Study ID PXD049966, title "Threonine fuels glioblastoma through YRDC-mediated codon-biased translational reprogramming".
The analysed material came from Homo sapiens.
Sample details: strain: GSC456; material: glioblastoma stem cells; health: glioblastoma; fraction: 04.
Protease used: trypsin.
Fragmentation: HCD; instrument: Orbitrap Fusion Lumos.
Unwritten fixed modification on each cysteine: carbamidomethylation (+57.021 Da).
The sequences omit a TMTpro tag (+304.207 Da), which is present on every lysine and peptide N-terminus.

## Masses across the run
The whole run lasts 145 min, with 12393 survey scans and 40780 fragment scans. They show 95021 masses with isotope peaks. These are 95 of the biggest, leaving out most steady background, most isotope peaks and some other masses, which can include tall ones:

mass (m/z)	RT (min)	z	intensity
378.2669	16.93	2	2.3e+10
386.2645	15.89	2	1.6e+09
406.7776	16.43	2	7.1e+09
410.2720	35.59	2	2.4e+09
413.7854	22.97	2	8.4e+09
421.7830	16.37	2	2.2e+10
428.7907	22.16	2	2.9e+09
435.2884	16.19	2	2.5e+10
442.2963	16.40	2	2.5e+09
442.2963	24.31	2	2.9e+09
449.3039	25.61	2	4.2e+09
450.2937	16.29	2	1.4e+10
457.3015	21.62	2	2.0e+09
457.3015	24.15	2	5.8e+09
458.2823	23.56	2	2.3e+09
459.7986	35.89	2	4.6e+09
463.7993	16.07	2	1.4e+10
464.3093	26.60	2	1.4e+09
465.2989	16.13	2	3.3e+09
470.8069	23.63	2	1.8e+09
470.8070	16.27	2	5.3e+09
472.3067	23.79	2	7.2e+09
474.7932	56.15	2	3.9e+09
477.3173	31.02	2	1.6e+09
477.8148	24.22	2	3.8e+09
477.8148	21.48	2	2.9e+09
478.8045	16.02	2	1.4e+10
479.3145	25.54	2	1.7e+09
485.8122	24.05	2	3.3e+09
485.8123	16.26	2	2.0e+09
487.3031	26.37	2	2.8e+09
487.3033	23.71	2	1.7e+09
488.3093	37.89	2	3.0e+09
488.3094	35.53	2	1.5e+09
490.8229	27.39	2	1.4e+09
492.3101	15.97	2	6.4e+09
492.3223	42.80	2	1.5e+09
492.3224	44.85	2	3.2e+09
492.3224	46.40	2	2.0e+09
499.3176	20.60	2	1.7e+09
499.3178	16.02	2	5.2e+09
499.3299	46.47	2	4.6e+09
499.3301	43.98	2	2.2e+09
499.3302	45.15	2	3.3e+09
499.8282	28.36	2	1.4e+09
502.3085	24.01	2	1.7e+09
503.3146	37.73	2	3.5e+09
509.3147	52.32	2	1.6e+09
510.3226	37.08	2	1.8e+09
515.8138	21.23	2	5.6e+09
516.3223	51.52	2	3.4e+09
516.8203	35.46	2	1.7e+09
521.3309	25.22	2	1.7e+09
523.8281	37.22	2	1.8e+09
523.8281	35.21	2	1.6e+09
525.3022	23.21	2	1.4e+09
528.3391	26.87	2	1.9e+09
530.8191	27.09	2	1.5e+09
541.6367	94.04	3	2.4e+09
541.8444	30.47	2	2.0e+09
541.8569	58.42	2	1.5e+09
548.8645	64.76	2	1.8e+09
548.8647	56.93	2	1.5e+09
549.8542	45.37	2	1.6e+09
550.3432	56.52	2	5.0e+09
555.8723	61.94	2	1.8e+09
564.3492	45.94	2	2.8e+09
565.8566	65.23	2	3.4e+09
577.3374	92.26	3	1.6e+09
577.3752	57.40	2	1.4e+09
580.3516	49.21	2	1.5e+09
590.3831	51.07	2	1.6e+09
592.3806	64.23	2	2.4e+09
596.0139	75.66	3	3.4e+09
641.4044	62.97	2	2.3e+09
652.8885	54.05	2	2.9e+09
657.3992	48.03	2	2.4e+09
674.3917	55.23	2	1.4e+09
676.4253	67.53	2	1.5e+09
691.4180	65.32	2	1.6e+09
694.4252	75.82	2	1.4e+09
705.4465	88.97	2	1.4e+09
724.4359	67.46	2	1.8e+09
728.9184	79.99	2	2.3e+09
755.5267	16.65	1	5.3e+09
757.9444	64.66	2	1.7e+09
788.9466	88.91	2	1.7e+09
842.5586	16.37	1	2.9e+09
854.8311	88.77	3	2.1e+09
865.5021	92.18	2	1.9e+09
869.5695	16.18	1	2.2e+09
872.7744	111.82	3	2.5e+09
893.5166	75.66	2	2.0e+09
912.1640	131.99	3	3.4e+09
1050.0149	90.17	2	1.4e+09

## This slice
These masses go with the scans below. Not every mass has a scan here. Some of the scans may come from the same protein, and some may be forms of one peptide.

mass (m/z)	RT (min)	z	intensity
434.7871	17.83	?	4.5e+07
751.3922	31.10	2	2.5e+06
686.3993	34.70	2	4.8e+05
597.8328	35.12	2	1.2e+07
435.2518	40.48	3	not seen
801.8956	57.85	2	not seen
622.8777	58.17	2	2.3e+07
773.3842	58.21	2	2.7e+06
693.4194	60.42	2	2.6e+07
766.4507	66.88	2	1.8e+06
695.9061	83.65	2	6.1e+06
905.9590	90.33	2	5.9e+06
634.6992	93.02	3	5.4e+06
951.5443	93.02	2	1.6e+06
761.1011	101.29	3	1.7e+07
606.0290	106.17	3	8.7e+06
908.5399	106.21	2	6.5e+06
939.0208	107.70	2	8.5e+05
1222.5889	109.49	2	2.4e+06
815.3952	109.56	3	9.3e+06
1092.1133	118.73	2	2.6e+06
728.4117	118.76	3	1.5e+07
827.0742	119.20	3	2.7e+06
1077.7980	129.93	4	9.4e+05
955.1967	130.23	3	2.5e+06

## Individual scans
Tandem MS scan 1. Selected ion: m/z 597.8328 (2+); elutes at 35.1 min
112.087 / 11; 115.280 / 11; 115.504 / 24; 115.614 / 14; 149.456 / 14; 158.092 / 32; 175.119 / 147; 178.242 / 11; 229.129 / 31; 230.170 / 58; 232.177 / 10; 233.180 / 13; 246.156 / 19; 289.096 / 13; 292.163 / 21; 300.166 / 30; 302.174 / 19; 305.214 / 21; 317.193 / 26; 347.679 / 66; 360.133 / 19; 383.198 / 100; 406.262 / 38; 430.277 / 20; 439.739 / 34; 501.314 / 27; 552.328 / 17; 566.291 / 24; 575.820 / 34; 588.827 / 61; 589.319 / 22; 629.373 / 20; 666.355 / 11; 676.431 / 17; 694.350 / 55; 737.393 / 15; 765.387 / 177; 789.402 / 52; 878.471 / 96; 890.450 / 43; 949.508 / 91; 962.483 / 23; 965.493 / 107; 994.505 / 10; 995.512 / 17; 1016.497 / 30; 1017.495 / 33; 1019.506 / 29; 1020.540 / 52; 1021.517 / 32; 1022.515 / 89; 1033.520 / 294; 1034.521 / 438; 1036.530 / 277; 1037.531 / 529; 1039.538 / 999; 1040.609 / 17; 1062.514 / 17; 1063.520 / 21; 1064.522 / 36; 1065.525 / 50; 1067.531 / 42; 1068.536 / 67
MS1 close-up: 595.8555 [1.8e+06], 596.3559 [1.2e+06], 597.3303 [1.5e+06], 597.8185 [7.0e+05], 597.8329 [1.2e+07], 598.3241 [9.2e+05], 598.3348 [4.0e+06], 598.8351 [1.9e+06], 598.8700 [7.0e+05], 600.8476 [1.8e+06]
What it could be:
* TCQALAAR (confidence 0.99)
Peak identities: imm(R-NH3) (112.087), y1-NH3 (158.092), y1 (175.119), y2-NH3 (229.129), y2 (246.156), y3-NH3 (300.166), tag ion (305.214), y3 (317.193), internal CQA (360.133), b1 (406.262), y4 (430.277), y5 (501.314), b2 (566.291), precursor-H2O++ (588.827), precursor-NH3++ (589.319), y6 (629.373), a3 (666.355), b3 (694.350), a4 (737.393), b4 (765.387), y7 (789.402), b5 (878.471), b6 (949.508), b7 (1020.540)

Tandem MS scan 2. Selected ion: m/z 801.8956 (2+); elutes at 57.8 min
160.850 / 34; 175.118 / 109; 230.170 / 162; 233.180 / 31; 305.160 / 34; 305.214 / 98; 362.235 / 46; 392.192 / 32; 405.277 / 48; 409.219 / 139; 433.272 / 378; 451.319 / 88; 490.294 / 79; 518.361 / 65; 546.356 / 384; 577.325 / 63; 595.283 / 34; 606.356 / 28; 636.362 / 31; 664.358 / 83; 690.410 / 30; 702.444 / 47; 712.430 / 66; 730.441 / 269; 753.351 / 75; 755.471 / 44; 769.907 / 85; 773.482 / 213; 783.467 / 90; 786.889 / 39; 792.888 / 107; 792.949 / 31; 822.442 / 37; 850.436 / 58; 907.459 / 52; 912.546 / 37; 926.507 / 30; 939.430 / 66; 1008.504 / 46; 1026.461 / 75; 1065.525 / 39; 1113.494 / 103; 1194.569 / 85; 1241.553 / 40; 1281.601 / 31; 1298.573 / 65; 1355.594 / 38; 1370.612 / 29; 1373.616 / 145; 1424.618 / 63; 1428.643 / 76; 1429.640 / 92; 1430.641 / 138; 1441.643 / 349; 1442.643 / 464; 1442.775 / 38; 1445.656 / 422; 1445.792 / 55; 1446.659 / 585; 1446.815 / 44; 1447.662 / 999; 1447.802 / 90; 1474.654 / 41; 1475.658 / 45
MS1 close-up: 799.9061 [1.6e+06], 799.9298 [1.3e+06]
What it could be:
* GQSSWGTGESFR (confidence 0.99)
Peak identities: y1 (175.118), y2-NH3 (305.160), tag ion (305.214), b1 (362.235), y3-NH3 (392.192), y3 (409.219), b2 (490.294), b3 (577.325), y5 (595.283), a4 (636.362), b4 (664.358), y7 (753.351), precursor-H2O++ (792.888), a5 (822.442), b5 (850.436), b6 (907.459), y8 (939.430), b7 (1008.504), y9 (1026.461), b8 (1065.525), y10 (1113.494), b9 (1194.569), y11 (1241.553), b10 (1281.601)

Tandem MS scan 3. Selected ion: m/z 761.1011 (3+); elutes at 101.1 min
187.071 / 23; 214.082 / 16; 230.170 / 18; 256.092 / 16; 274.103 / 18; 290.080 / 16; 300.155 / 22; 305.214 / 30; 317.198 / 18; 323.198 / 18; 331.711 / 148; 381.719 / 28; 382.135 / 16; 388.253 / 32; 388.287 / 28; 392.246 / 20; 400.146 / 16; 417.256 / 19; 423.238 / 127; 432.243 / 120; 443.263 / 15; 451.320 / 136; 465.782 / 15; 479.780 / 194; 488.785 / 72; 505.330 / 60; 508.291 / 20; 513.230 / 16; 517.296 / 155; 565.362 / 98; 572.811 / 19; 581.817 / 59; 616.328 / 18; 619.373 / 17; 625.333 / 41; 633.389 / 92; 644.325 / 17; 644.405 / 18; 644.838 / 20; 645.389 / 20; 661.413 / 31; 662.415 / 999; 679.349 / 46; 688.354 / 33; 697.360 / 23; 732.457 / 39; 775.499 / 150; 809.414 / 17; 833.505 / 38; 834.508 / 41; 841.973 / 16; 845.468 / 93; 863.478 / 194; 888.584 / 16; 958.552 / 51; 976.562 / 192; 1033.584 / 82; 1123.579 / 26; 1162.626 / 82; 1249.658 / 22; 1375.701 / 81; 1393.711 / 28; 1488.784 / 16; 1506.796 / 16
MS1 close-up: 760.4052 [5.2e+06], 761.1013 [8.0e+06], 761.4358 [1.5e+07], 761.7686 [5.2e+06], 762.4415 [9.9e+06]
What it could be:
* SIQETLGESGSLLPNK (confidence 0.99)
Peak identities: internal GE (187.071), internal GES-H2O (256.092), internal GES (274.103), internal LGE (300.155), tag ion (305.214), y3-NH3++ (323.198), y3++ (331.711), y4++ (388.253), b1 (392.246), y1 (451.320), b2 (505.330), y2 (565.362), b3 (633.389), y3-H2O (644.405), y3-NH3 (645.389), y3 (662.415), y4 (775.499), b5-H2O (845.468), b5 (863.478), y5 (888.584), b6-H2O (958.552), b6 (976.562), b7 (1033.584), b8 (1162.626), b9 (1249.658), b11-H2O (1375.701), b11 (1393.711), b12-H2O (1488.784), b12 (1506.796)

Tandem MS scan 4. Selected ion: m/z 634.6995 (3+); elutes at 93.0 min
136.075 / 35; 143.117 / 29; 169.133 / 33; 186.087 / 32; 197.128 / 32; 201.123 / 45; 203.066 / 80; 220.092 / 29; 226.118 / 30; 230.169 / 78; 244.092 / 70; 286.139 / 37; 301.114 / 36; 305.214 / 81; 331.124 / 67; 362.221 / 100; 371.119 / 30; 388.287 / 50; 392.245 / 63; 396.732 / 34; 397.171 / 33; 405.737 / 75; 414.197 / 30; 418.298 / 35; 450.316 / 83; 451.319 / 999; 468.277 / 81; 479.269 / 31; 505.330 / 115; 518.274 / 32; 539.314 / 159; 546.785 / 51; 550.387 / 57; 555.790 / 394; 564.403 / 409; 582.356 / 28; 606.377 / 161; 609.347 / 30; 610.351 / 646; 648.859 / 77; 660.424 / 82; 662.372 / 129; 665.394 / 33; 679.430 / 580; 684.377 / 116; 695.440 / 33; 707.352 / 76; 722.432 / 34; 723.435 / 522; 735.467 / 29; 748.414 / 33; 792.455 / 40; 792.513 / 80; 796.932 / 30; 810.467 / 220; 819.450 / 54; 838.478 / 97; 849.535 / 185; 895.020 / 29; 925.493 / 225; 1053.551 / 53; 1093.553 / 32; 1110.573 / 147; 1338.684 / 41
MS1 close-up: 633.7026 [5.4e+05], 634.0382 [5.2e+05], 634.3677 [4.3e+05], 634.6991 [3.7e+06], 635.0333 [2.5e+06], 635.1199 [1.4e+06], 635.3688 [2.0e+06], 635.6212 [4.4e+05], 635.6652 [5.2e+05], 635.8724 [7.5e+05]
What it could be:
* YAALSDQGLDIK (confidence 0.99)
Peak identities: imm(Y) (136.075), internal QG (186.087), internal LS (201.123), internal SD (203.066), internal DQ (244.092), internal GLD (286.139), internal DQG (301.114), tag ion (305.214), internal SDQ (331.124), internal DQGL (414.197), y1 (451.319), b1 (468.277), b2 (539.314), y2 (564.403), a3 (582.356), b3 (610.351), y3 (679.430), a4 (695.440), b4 (723.435), b5-H2O (792.455), y4 (792.513), b5 (810.467), y5 (849.535), b6 (925.493), b7 (1053.551), b8-NH3 (1093.553), b8 (1110.573), b10 (1338.684)

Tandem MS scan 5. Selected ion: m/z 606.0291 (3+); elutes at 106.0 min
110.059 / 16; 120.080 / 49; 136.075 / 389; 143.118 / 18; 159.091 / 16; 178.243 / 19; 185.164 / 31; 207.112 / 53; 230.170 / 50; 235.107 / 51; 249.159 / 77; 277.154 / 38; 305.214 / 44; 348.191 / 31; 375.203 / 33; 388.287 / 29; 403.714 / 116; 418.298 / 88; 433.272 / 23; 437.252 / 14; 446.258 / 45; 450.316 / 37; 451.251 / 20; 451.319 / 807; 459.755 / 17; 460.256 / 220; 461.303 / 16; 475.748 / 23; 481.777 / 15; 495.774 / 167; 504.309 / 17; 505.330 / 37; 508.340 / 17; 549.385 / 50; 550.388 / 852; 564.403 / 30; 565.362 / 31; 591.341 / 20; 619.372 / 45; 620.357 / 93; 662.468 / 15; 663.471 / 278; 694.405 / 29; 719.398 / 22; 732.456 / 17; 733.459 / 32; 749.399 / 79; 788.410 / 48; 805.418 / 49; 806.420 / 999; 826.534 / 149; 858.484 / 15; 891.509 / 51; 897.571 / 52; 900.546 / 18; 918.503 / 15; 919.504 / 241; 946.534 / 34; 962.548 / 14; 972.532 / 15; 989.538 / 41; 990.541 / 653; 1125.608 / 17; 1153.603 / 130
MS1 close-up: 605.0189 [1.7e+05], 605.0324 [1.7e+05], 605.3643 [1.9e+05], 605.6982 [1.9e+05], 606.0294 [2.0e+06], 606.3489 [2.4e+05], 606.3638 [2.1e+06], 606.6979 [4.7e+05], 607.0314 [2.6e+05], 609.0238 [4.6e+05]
What it could be:
* ISDEGIAYLVK (confidence 0.99)
Peak identities: imm(Y) (136.075), internal AY-CO (207.112), internal AY (235.107), internal YL-CO (249.159), internal YL (277.154), tag ion (305.214), internal IAY (348.191), b1 (418.298), y1 (451.319), b2 (505.330), y2 (550.388), b3 (620.357), y3 (663.471), b4 (749.399), b5-H2O (788.410), b5 (806.420), y4 (826.534), a6 (891.509), y5 (897.571), b6 (919.504), a7 (962.548), b7-H2O (972.532), b7 (990.541), a8 (1125.608), b8 (1153.603)

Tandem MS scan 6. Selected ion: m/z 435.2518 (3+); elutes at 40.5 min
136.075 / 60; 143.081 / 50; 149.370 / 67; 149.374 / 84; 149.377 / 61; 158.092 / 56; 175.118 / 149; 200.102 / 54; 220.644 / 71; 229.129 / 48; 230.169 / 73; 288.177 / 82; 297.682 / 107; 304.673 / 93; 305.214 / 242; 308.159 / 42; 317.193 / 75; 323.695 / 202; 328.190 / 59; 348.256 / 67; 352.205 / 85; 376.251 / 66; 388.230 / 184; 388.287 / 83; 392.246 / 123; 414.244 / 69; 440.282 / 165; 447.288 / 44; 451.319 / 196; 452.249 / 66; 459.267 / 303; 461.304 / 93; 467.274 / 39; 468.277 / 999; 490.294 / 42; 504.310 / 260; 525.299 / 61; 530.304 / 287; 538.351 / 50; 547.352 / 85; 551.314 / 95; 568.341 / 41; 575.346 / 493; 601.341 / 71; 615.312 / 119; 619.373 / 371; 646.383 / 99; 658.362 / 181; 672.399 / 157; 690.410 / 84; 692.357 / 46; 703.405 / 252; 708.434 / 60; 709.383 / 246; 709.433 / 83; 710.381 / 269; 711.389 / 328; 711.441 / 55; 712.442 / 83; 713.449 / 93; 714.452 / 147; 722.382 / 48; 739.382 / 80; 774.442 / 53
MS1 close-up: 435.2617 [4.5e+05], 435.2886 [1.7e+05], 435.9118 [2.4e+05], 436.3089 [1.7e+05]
What it could be:
* AAGAAGAAAAAAR (confidence 0.99)
Peak identities: y1-NH3 (158.092), y1 (175.118), internal AGA (200.102), y2-NH3 (229.129), tag ion (305.214), y3 (317.193), a1 (348.256), b1 (376.251), y4 (388.230), b2 (447.288), y5 (459.267), b3 (504.310), y6 (530.304), a4 (547.352), b4 (575.346), y7 (601.341), b5 (646.383), y8 (658.362), b6 (703.405), b7 (774.442)

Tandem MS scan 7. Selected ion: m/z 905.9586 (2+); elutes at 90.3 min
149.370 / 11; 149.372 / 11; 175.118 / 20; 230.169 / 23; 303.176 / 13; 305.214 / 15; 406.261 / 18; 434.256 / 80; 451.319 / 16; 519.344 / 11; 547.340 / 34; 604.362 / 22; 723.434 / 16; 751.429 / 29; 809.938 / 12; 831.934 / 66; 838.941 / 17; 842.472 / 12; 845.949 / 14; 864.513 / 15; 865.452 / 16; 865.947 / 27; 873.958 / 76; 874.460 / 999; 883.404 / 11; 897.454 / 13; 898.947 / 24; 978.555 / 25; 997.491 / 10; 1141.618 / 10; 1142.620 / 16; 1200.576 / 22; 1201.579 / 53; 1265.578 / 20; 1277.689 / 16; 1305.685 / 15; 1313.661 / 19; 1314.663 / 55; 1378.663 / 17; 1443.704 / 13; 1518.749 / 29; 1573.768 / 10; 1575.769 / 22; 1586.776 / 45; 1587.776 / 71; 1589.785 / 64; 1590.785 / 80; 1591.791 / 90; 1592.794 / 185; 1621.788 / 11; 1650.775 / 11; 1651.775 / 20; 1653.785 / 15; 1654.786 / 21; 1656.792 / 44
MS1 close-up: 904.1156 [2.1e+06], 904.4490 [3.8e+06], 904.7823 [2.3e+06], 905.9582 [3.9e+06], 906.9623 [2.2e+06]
What it could be:
* EIGFINYYGM(+15.99)QR (confidence 0.90)
Peak identities: y1 (175.118), y2 (303.176), tag ion (305.214), a1 (406.261), b1 (434.256), a2 (519.344), b2 (547.340), b3 (604.362), a4 (723.434), b4 (751.429), b5 (864.513), precursor-CH4SO++ (873.958), y7-CH4SO (883.404), b6 (978.555), b7 (1141.618), y10-CH4SO (1200.576), y11-CH4SO (1313.661)

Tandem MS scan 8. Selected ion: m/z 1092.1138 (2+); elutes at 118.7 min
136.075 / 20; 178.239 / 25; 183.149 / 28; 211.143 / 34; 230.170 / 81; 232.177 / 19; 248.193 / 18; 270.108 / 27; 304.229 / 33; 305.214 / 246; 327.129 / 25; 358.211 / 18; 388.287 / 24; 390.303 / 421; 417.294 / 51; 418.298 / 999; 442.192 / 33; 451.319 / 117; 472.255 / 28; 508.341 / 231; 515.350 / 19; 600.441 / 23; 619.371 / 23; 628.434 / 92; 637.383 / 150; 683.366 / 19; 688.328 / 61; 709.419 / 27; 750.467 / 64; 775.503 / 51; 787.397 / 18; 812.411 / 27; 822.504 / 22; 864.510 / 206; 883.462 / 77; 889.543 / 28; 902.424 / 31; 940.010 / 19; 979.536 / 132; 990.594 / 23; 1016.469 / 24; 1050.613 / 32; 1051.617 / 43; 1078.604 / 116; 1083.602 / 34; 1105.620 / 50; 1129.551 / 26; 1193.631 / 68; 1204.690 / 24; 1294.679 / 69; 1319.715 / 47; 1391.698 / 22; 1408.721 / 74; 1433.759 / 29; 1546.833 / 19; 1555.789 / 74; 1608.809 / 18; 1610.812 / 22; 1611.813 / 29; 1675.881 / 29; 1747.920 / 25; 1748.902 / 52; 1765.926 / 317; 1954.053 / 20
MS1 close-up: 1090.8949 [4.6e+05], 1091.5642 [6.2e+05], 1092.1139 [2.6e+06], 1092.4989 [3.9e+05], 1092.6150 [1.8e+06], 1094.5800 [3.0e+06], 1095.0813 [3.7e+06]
What it could be:
* IPLFNTDVDNLEGK (confidence 0.99)
Peak identities: internal PL-CO (183.149), internal PL (211.143), tag ion (305.214), internal PLF (358.211), a1 (390.303), b1 (418.298), y1 (451.319), internal PLFN (472.255), y2 (508.341), b2 (515.350), a3 (600.441), y3-H2O (619.371), b3 (628.434), y3 (637.383), internal PLFNTD (688.328), y4 (750.467), b4 (775.503), y5 (864.510), y13++ (883.462), b5 (889.543), y6 (979.536), b6 (990.594), y7 (1078.604), precursor-NH3++ (1083.602), b7 (1105.620), y8 (1193.631), b8 (1204.690), y9 (1294.679), b9 (1319.715), y10-NH3 (1391.698), y10 (1408.721), b10 (1433.759), b11 (1546.833), y11 (1555.789), b12 (1675.881), y13-H2O (1747.920), y13-NH3 (1748.902), y13 (1765.926)

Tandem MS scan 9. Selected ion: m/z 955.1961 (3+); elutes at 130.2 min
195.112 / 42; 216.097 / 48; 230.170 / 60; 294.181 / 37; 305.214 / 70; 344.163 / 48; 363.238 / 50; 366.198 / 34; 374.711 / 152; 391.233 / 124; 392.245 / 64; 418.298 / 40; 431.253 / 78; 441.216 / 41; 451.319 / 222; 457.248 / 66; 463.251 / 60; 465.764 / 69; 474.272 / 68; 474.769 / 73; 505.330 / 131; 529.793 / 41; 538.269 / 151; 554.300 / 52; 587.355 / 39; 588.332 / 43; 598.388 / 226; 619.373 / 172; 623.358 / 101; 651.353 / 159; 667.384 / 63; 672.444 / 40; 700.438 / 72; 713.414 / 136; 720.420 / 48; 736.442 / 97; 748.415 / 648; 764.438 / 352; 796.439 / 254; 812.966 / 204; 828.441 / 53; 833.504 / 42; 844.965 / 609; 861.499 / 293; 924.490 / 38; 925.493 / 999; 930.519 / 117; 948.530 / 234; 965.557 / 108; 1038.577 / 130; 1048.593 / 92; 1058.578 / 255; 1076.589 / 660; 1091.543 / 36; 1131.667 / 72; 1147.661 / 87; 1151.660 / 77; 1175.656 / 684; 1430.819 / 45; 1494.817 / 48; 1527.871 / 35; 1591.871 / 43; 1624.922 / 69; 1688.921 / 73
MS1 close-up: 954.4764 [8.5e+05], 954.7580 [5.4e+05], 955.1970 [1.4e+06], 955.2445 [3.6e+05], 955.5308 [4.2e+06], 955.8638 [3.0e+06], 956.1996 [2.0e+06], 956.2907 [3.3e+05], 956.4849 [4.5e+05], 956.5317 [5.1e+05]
What it could be:
* SINELSQVPPPVM(+15.99)LLPDDFK (confidence 0.98)
Peak identities: internal PP (195.112), internal SQ (216.097), internal VPP (294.181), tag ion (305.214), internal PVM(+15.99) (344.163), internal VPPP (391.233), b1 (392.245), internal PPVM(+15.99) (441.216), y1 (451.319), internal PVM(+15.99)L (457.248), y5++ (463.251), b2 (505.330), internal PPPVM(+15.99) (538.269), internal PPVM(+15.99)L (554.300), y2 (598.388), b3 (619.373), internal PPPVM(+15.99)L (651.353), internal PPVM(+15.99)LL (667.384), y3 (713.414), a4 (720.420), b4 (748.415), y11-CH4SO++ (764.438), y11++ (796.439), y12-CH4SO++ (812.966), y4 (828.441), a5 (833.504), y12++ (844.965), b5 (861.499), y5 (925.493), b6-H2O (930.519), b6 (948.530), y6 (1038.577), a7 (1048.593), y16++ (1058.578), b7 (1076.589), a8 (1147.661), y7 (1151.660), b8 (1175.656), y10-CH4SO (1430.819), y10 (1494.817), y11-CH4SO (1527.871), y11 (1591.871), y12-CH4SO (1624.922), y12 (1688.921)

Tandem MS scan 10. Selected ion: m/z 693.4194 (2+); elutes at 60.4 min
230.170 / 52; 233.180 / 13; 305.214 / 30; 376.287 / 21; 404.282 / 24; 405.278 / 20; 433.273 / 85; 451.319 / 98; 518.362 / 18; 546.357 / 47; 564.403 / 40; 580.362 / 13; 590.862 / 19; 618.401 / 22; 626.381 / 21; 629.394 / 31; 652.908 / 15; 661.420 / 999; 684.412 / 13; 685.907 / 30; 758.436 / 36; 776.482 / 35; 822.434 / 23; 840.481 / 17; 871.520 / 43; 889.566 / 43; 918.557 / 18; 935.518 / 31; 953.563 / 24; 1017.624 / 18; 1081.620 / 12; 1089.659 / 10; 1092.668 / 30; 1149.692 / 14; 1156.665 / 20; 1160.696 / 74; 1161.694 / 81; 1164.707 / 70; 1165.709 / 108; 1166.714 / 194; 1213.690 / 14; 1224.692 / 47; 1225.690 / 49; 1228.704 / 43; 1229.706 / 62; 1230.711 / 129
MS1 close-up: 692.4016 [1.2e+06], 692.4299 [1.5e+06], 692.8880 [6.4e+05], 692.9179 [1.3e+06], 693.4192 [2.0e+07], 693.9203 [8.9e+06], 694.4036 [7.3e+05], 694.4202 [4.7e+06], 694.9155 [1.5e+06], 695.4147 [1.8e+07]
What it could be:
* VM(+15.99)AAIEK (confidence 0.65)
* other (confidence 0.35)
Peak identities: tag ion (305.214), a1 (376.287), b1 (404.282), y1 (451.319), y2 (580.362), b4-CH4SO (629.394), precursor-CH4SO++ (661.420), precursor-H2O++ (684.412), b6-CH4SO (871.520), y6-CH4SO (918.557), b6 (935.518)

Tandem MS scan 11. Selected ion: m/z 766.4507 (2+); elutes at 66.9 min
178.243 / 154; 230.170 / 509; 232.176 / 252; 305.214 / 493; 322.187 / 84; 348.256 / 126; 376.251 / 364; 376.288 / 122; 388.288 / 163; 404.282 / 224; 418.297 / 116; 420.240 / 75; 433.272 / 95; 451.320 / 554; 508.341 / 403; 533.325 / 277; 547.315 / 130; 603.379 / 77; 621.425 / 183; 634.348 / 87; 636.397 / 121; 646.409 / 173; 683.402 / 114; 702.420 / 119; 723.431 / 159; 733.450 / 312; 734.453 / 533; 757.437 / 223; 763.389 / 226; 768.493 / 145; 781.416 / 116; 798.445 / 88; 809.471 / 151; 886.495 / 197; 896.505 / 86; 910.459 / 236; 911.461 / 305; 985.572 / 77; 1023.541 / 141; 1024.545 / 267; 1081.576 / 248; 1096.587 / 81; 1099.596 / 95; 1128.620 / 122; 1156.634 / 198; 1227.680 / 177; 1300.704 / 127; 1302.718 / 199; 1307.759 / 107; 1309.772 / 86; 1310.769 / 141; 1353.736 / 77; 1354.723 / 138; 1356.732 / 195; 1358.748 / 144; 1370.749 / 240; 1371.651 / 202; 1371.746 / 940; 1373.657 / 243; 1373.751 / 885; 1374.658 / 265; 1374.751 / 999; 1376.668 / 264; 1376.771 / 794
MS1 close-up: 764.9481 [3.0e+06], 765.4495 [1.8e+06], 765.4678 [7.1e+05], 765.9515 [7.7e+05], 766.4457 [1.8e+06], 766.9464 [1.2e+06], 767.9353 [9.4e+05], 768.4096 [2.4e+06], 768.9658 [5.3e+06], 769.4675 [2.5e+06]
What it could be:
* VEIYSGQK (confidence 0.98)
Peak identities: tag ion (305.214), a1 (376.288), b1 (404.282), y1 (451.320), b2 (533.325), y3 (636.397), b3 (646.409), y4 (723.431), b4 (809.471), y5 (886.495), b5 (896.505), b7 (1081.576), y7 (1128.620)

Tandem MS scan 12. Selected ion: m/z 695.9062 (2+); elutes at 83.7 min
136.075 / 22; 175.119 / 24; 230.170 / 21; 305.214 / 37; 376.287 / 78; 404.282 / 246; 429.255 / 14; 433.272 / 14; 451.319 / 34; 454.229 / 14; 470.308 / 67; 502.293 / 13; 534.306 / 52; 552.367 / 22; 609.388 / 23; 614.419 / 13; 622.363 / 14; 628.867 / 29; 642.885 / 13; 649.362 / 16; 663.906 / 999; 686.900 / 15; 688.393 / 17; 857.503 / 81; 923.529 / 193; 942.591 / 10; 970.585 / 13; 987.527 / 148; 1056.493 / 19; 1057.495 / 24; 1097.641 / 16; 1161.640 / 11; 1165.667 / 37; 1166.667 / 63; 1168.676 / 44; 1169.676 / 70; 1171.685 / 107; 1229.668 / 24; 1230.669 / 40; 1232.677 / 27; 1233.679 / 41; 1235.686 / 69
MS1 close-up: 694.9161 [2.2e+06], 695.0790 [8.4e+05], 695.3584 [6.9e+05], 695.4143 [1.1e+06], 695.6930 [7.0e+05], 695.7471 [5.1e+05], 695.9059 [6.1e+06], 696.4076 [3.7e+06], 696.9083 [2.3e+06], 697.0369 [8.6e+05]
What it could be:
* VPLQDLM(+15.99)VR (confidence 0.99)
Peak identities: y1 (175.119), tag ion (305.214), a1 (376.287), b1 (404.282), internal PLQD (454.229), y4-CH4SO (470.308), y4 (534.306), b3 (614.419), precursor-CH4SO++ (663.906), precursor-H2O++ (686.900), b5 (857.503), y8-CH4SO (923.529), a6 (942.591), b6 (970.585), y8 (987.527)

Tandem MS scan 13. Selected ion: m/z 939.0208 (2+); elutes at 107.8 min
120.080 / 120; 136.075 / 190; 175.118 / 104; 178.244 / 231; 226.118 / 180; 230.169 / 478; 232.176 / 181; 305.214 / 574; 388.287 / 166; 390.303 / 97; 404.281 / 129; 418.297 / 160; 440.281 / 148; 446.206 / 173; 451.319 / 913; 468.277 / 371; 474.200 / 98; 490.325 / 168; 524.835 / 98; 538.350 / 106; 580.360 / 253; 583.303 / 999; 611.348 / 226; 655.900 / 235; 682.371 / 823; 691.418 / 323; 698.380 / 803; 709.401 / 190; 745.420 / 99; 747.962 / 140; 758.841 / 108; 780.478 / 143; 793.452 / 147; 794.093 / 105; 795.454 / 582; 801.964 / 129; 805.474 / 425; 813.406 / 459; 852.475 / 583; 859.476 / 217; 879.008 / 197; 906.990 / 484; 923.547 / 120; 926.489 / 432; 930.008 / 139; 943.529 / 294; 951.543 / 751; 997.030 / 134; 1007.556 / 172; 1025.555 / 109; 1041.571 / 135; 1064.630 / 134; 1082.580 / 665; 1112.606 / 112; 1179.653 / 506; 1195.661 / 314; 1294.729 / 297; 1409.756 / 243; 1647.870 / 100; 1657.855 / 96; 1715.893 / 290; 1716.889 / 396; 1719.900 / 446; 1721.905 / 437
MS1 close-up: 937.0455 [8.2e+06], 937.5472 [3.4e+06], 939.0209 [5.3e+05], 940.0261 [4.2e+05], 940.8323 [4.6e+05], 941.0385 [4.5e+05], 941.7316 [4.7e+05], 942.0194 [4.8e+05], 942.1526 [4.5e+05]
What it could be:
* YDVLGVIDSCK (confidence 0.99)
Peak identities: imm(Y) (136.075), tag ion (305.214), a1 (440.281), y1 (451.319), b1 (468.277), b2 (583.303), y2 (611.348), b3 (682.371), y3 (698.380), b4 (795.454), y4 (813.406), b5 (852.475), a6 (923.547), y5 (926.489), precursor-H2O++ (930.008), b6 (951.543), y6-H2O (1007.556), y6 (1025.555), b7 (1064.630), y7 (1082.580), b8 (1179.653), y8 (1195.661), y9 (1294.729), y10 (1409.756)

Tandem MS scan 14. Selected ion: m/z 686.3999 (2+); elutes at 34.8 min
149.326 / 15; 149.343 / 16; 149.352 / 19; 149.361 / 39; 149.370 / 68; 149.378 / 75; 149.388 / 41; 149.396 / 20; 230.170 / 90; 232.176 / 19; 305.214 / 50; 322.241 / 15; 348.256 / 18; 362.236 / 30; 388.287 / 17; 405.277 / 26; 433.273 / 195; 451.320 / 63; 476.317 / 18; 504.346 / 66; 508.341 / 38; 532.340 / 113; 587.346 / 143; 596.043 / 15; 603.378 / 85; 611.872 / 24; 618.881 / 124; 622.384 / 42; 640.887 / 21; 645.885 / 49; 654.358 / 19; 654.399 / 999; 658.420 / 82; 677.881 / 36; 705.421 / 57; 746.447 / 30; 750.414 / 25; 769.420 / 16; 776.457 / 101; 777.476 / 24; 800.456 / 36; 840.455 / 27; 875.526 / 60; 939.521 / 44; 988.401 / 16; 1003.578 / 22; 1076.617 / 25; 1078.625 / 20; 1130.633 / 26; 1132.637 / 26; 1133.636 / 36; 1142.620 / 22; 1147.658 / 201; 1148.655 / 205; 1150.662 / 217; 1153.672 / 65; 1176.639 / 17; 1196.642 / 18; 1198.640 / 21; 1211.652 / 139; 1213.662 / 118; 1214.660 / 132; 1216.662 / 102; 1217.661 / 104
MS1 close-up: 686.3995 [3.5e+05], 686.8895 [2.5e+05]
What it could be:
* QVAM(+15.99)NGK (confidence 0.99)
Peak identities: tag ion (305.214), a1 (405.277), b1 (433.273), y1 (451.320), a2 (504.346), y2 (508.341), b2 (532.340), b3 (603.378), y3 (622.384), precursor-CH4SO++ (654.399), precursor-NH3++ (677.881), y4-CH4SO (705.421), b4 (750.414), y4 (769.420), y5-CH4SO (776.457), b5-CH4SO (800.456), y5 (840.455), y6-CH4SO (875.526), y6 (939.521)

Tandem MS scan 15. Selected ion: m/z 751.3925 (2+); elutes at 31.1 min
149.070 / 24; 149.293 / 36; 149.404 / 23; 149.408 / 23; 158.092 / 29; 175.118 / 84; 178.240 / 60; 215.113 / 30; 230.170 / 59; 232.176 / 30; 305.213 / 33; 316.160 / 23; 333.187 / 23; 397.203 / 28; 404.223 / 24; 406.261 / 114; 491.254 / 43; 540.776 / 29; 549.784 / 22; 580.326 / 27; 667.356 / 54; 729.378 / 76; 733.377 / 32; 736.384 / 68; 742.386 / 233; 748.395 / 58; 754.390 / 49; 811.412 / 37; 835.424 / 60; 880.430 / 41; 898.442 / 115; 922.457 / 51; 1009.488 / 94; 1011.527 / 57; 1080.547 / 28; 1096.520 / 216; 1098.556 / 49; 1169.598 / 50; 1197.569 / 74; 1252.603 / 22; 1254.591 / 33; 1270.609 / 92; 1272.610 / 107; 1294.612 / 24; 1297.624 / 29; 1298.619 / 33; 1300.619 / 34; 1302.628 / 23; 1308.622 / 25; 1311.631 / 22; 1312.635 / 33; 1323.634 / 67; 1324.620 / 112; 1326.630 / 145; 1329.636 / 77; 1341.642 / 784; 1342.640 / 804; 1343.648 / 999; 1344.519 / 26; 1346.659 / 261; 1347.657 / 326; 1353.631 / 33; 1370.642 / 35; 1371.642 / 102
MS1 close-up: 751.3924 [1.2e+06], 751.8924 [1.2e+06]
What it could be:
* TSSSSGSLSATGR (confidence 0.99)
Peak identities: y1-NH3 (158.092), y1 (175.118), y2-NH3 (215.113), tag ion (305.213), y3-NH3 (316.160), y3 (333.187), y4 (404.223), b1 (406.261), y5 (491.254), b3 (580.326), b4 (667.356), b5-H2O (736.384), precursor-H2O++ (742.386), y8 (748.395), b5 (754.390), b6 (811.412), y9 (835.424), b7-H2O (880.430), b7 (898.442), y10 (922.457), y11 (1009.488), b8 (1011.527), b9-H2O (1080.547), y12 (1096.520), b9 (1098.556), b10 (1169.598)

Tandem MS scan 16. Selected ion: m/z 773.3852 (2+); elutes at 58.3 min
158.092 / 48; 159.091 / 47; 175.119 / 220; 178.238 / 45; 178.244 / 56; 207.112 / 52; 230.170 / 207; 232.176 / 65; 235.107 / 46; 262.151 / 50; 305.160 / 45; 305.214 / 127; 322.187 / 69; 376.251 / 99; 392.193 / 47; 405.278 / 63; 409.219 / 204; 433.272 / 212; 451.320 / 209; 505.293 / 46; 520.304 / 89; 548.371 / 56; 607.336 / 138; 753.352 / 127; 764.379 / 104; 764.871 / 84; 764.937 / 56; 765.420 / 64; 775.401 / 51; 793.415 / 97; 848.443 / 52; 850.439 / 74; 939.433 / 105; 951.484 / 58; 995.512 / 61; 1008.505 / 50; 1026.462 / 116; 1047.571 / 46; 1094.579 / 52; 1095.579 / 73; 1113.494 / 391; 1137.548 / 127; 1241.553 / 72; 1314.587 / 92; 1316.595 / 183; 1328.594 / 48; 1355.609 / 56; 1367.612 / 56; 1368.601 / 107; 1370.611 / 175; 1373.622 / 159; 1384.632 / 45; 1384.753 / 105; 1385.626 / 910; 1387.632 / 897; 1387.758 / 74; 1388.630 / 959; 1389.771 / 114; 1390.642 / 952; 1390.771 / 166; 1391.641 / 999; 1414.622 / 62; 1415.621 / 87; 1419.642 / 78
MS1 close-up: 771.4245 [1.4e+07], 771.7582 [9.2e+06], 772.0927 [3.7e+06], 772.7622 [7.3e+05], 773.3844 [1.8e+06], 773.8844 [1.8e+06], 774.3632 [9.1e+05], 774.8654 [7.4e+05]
Against scan 2, this peptide measures about 57.02 Da lighter. The peaks in common include that scan's y1, y3, y7, y8, y9 and y10. Shifted by that mass: scan 2's b2 to 433.272 (b1 here), b3 to 520.304 (b2 here), b4 to 607.336 (b3 here), b5 to 793.415 (b4 here), b6 to 850.439 (b5 here).
What it could be:
* QSSWGTGESFR (confidence 0.99)
Peak identities: y1-NH3 (158.092), imm(W) (159.091), y1 (175.119), y2-NH3 (305.160), tag ion (305.214), y2 (322.187), y3-NH3 (392.193), a1 (405.278), y3 (409.219), b1 (433.272), b2 (520.304), b3 (607.336), y7 (753.352), precursor-H2O++ (764.379), precursor-NH3++ (764.871), a4 (765.420), b4-H2O (775.401), b4 (793.415), b5 (850.439), y8 (939.433), b6 (951.484), b7 (1008.505), y9 (1026.462), y10 (1113.494), b8 (1137.548)

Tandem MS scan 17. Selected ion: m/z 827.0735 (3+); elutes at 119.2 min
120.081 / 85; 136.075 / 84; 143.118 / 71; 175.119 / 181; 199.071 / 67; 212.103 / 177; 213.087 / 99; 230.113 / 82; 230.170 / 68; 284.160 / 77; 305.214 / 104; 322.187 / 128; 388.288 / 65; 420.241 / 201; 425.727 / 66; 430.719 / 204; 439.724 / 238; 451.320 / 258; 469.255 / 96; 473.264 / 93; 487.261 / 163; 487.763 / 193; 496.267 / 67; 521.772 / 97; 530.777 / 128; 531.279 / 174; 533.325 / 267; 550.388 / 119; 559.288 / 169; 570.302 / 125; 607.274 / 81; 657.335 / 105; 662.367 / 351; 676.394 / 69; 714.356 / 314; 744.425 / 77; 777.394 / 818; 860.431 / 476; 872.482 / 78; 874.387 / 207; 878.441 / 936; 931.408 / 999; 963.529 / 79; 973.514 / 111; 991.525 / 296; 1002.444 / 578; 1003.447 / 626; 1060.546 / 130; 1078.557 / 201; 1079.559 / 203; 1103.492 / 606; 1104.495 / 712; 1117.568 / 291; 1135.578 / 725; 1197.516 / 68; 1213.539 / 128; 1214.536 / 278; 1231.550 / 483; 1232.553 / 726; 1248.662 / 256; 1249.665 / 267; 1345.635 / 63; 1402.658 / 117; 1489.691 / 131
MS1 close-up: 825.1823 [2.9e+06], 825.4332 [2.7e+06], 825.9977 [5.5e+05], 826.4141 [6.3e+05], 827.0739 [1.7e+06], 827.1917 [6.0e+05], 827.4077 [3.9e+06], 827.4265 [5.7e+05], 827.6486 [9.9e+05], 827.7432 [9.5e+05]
What it could be:
* DIEDTLSGIQTAGCGSTFFR (confidence 0.99)
Peak identities: imm(F) (120.081), y1 (175.119), internal QT-H2O (212.103), internal QT (230.113), tag ion (305.214), y2 (322.187), b1 (420.241), y3 (469.255), b2 (533.325), y4 (570.302), y11-H2O++ (607.274), y5 (657.335), b3 (662.367), y6 (714.356), b4 (777.394), b5-H2O (860.431), y7 (874.387), b5 (878.441), y8 (931.408), a6 (963.529), b6-H2O (973.514), b6 (991.525), y9 (1002.444), y9 iso1 (1003.447), b7-H2O (1060.546), b7 (1078.557), b7 iso1 (1079.559), y10 (1103.492), y10 iso1 (1104.495), b8-H2O (1117.568), b8 (1135.578), y11-H2O (1213.539), y11 (1231.550), y11 iso1 (1232.553), b9 (1248.662), b9 iso1 (1249.665)

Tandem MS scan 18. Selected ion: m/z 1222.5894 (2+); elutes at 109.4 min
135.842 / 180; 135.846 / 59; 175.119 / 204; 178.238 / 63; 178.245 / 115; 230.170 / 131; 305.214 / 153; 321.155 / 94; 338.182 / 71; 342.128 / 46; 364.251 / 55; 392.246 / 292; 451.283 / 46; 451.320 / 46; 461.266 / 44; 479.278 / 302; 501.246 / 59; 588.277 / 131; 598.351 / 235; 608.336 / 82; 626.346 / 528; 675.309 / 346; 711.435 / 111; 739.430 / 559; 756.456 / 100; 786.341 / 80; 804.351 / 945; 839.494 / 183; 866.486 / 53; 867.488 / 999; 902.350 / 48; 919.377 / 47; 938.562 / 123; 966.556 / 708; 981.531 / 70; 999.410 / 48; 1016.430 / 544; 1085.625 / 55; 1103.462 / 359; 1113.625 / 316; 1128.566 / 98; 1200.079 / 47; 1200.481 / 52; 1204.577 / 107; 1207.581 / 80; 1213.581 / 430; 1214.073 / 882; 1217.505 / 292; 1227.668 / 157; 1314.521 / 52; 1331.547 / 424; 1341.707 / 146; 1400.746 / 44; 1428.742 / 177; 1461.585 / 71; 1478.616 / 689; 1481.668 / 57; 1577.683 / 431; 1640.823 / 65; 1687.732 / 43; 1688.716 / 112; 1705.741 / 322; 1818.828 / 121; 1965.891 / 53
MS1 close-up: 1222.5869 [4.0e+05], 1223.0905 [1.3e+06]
What it could be:
* SSFLQVFNNSPDESSYYR (confidence 0.99)
Peak identities: y1 (175.119), tag ion (305.214), y2-NH3 (321.155), y2 (338.182), internal PDE (342.128), a1 (364.251), b1 (392.246), a2 (451.283), b2-H2O (461.266), b2 (479.278), y3 (501.246), y4 (588.277), a3 (598.351), b3-H2O (608.336), b3 (626.346), y5 (675.309), a4 (711.435), b4 (739.430), y6-H2O (786.341), y6 (804.351), a5 (839.494), b5 (867.488), y7-NH3 (902.350), y7 (919.377), a6 (938.562), b6 (966.556), y8-NH3 (999.410), y8 (1016.430), a7 (1085.625), y9 (1103.462), b7 (1113.625), y10-NH3 (1200.481), precursor-H2O++ (1213.581), precursor-NH3++ (1214.073), y10 (1217.505), b8 (1227.668), y11-NH3 (1314.521), y11 (1331.547), b9 (1341.707), a10 (1400.746), b10 (1428.742), y12-NH3 (1461.585), y12 (1478.616), y13 (1577.683), b12 (1640.823), y14-H2O (1687.732), y14-NH3 (1688.716), y14 (1705.741), y15 (1818.828), y16 (1965.891)

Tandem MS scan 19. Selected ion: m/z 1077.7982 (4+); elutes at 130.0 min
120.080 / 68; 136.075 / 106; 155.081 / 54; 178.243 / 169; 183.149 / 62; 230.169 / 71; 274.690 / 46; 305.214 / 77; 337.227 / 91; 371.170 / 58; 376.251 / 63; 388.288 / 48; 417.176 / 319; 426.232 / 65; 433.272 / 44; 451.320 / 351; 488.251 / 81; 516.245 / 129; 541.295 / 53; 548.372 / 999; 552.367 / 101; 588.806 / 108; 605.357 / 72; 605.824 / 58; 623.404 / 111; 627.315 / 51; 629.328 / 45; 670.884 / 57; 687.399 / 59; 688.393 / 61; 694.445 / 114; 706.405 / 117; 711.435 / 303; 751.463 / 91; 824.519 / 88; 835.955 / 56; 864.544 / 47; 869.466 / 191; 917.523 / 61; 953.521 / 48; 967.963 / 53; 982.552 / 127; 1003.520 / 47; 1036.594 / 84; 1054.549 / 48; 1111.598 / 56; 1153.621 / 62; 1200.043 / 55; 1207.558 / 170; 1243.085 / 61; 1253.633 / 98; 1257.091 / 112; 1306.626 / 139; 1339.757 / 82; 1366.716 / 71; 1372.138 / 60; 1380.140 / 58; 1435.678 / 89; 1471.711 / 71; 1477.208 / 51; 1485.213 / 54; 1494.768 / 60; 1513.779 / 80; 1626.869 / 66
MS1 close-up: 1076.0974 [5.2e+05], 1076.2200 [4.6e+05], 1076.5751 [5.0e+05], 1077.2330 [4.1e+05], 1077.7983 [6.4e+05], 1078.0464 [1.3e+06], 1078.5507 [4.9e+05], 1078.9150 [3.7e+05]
What it could be:
* GATATYIEEDDVN(+0.98)NYSIHDVVM(+15.99)PLPGFDVIYPK (confidence 0.40)
* GATATYIEEDDVNN(+0.98)YSIHDVVM(+15.99)PLPGFDVIYPK (confidence 0.35)
* other (confidence 0.25)
Same sequence; the site is what is uncertain.
Peak identities (top candidate): imm(F) (120.080), imm(Y) (136.075), internal PG (155.081), y2++ (274.690), tag ion (305.214), internal PGFD (417.176), b2 (433.272), y1 (451.320), internal PGFDV (516.245), y2 (548.372), b4 (605.357), internal PLPGFD (627.315), internal PGFDVI (629.328), b5-H2O (688.393), b5 (706.405), y3 (711.435), y4 (824.519), b6 (869.466), b7 (982.552), b8 (1111.598), b19++ (1207.558), b20++ (1257.091), b21++ (1306.626), y9 (1339.757), b22++ (1380.140), b24++ (1485.213)

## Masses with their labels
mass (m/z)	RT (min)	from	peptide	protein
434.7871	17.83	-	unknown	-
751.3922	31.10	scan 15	TSSSSGSLSATGR	LMNB2
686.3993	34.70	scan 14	QVAM(+15.99)NGK	DNPEP
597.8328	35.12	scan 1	TCQALAAR	TRMT61A
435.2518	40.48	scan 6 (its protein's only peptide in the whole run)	AAGAAGAAAAAAR	C2orf72 (rests on one peptide)
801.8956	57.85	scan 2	GQSSWGTGESFR	LMNB2
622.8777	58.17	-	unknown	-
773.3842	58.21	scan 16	QSSWGTGESFR	LMNB2
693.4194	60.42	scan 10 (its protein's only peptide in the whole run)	VM(+15.99)AAIEK (uncertain)	BCL7A (or a close relative), if the peptide is right (rests on one peptide)
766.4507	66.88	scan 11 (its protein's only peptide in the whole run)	VEIYSGQK	ZWILCH (rests on one peptide)
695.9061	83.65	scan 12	VPLQDLM(+15.99)VR	DNPEP
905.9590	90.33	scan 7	EIGFINYYGM(+15.99)QR	PUS7
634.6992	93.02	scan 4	YAALSDQGLDIK	PALLD
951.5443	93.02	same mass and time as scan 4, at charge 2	YAALSDQGLDIK	PALLD
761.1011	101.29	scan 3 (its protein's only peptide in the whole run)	SIQETLGESGSLLPNK	CHCHD1 (rests on one peptide)
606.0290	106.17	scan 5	ISDEGIAYLVK	RFC4
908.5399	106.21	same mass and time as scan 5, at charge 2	ISDEGIAYLVK	RFC4
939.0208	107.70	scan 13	YDVLGVIDSCK	MAGI1
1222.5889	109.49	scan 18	SSFLQVFNNSPDESSYYR	SEC23A
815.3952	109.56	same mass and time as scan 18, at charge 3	SSFLQVFNNSPDESSYYR	SEC23A
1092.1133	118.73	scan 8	IPLFNTDVDNLEGK	PUS7
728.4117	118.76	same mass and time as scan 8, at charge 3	IPLFNTDVDNLEGK	PUS7
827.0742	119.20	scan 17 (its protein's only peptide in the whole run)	DIEDTLSGIQTAGCGSTFFR	MICU2 (rests on one peptide)
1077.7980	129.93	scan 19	GATATYIEEDDVN(+0.98)NYSIHDVVM(+15.99)PLPGFDVIYPK (only a guess)	PUS7, if the peptide is right
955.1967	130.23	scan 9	SINELSQVPPPVM(+15.99)LLPDDFK	PIP4K2C

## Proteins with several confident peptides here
- Scans 2, 15 and 16: 3 peptides of Lamin-B2 (LMNB2, Q03252). These scans cover residues 418-430 and 550-561 of its 620 residues.
- Scans 7 and 8: 2 peptides of Pseudouridylate synthase 7 homolog (PUS7, Q96PZ0). These scans cover residues 368-379 and 596-609 of its 661 residues. Scan 19 may belong here too.
- Scans 12 and 14: 2 peptides of Aspartyl aminopeptidase (DNPEP, Q9ULA0). These scans cover residues 12-18 and 410-418 of its 485 residues.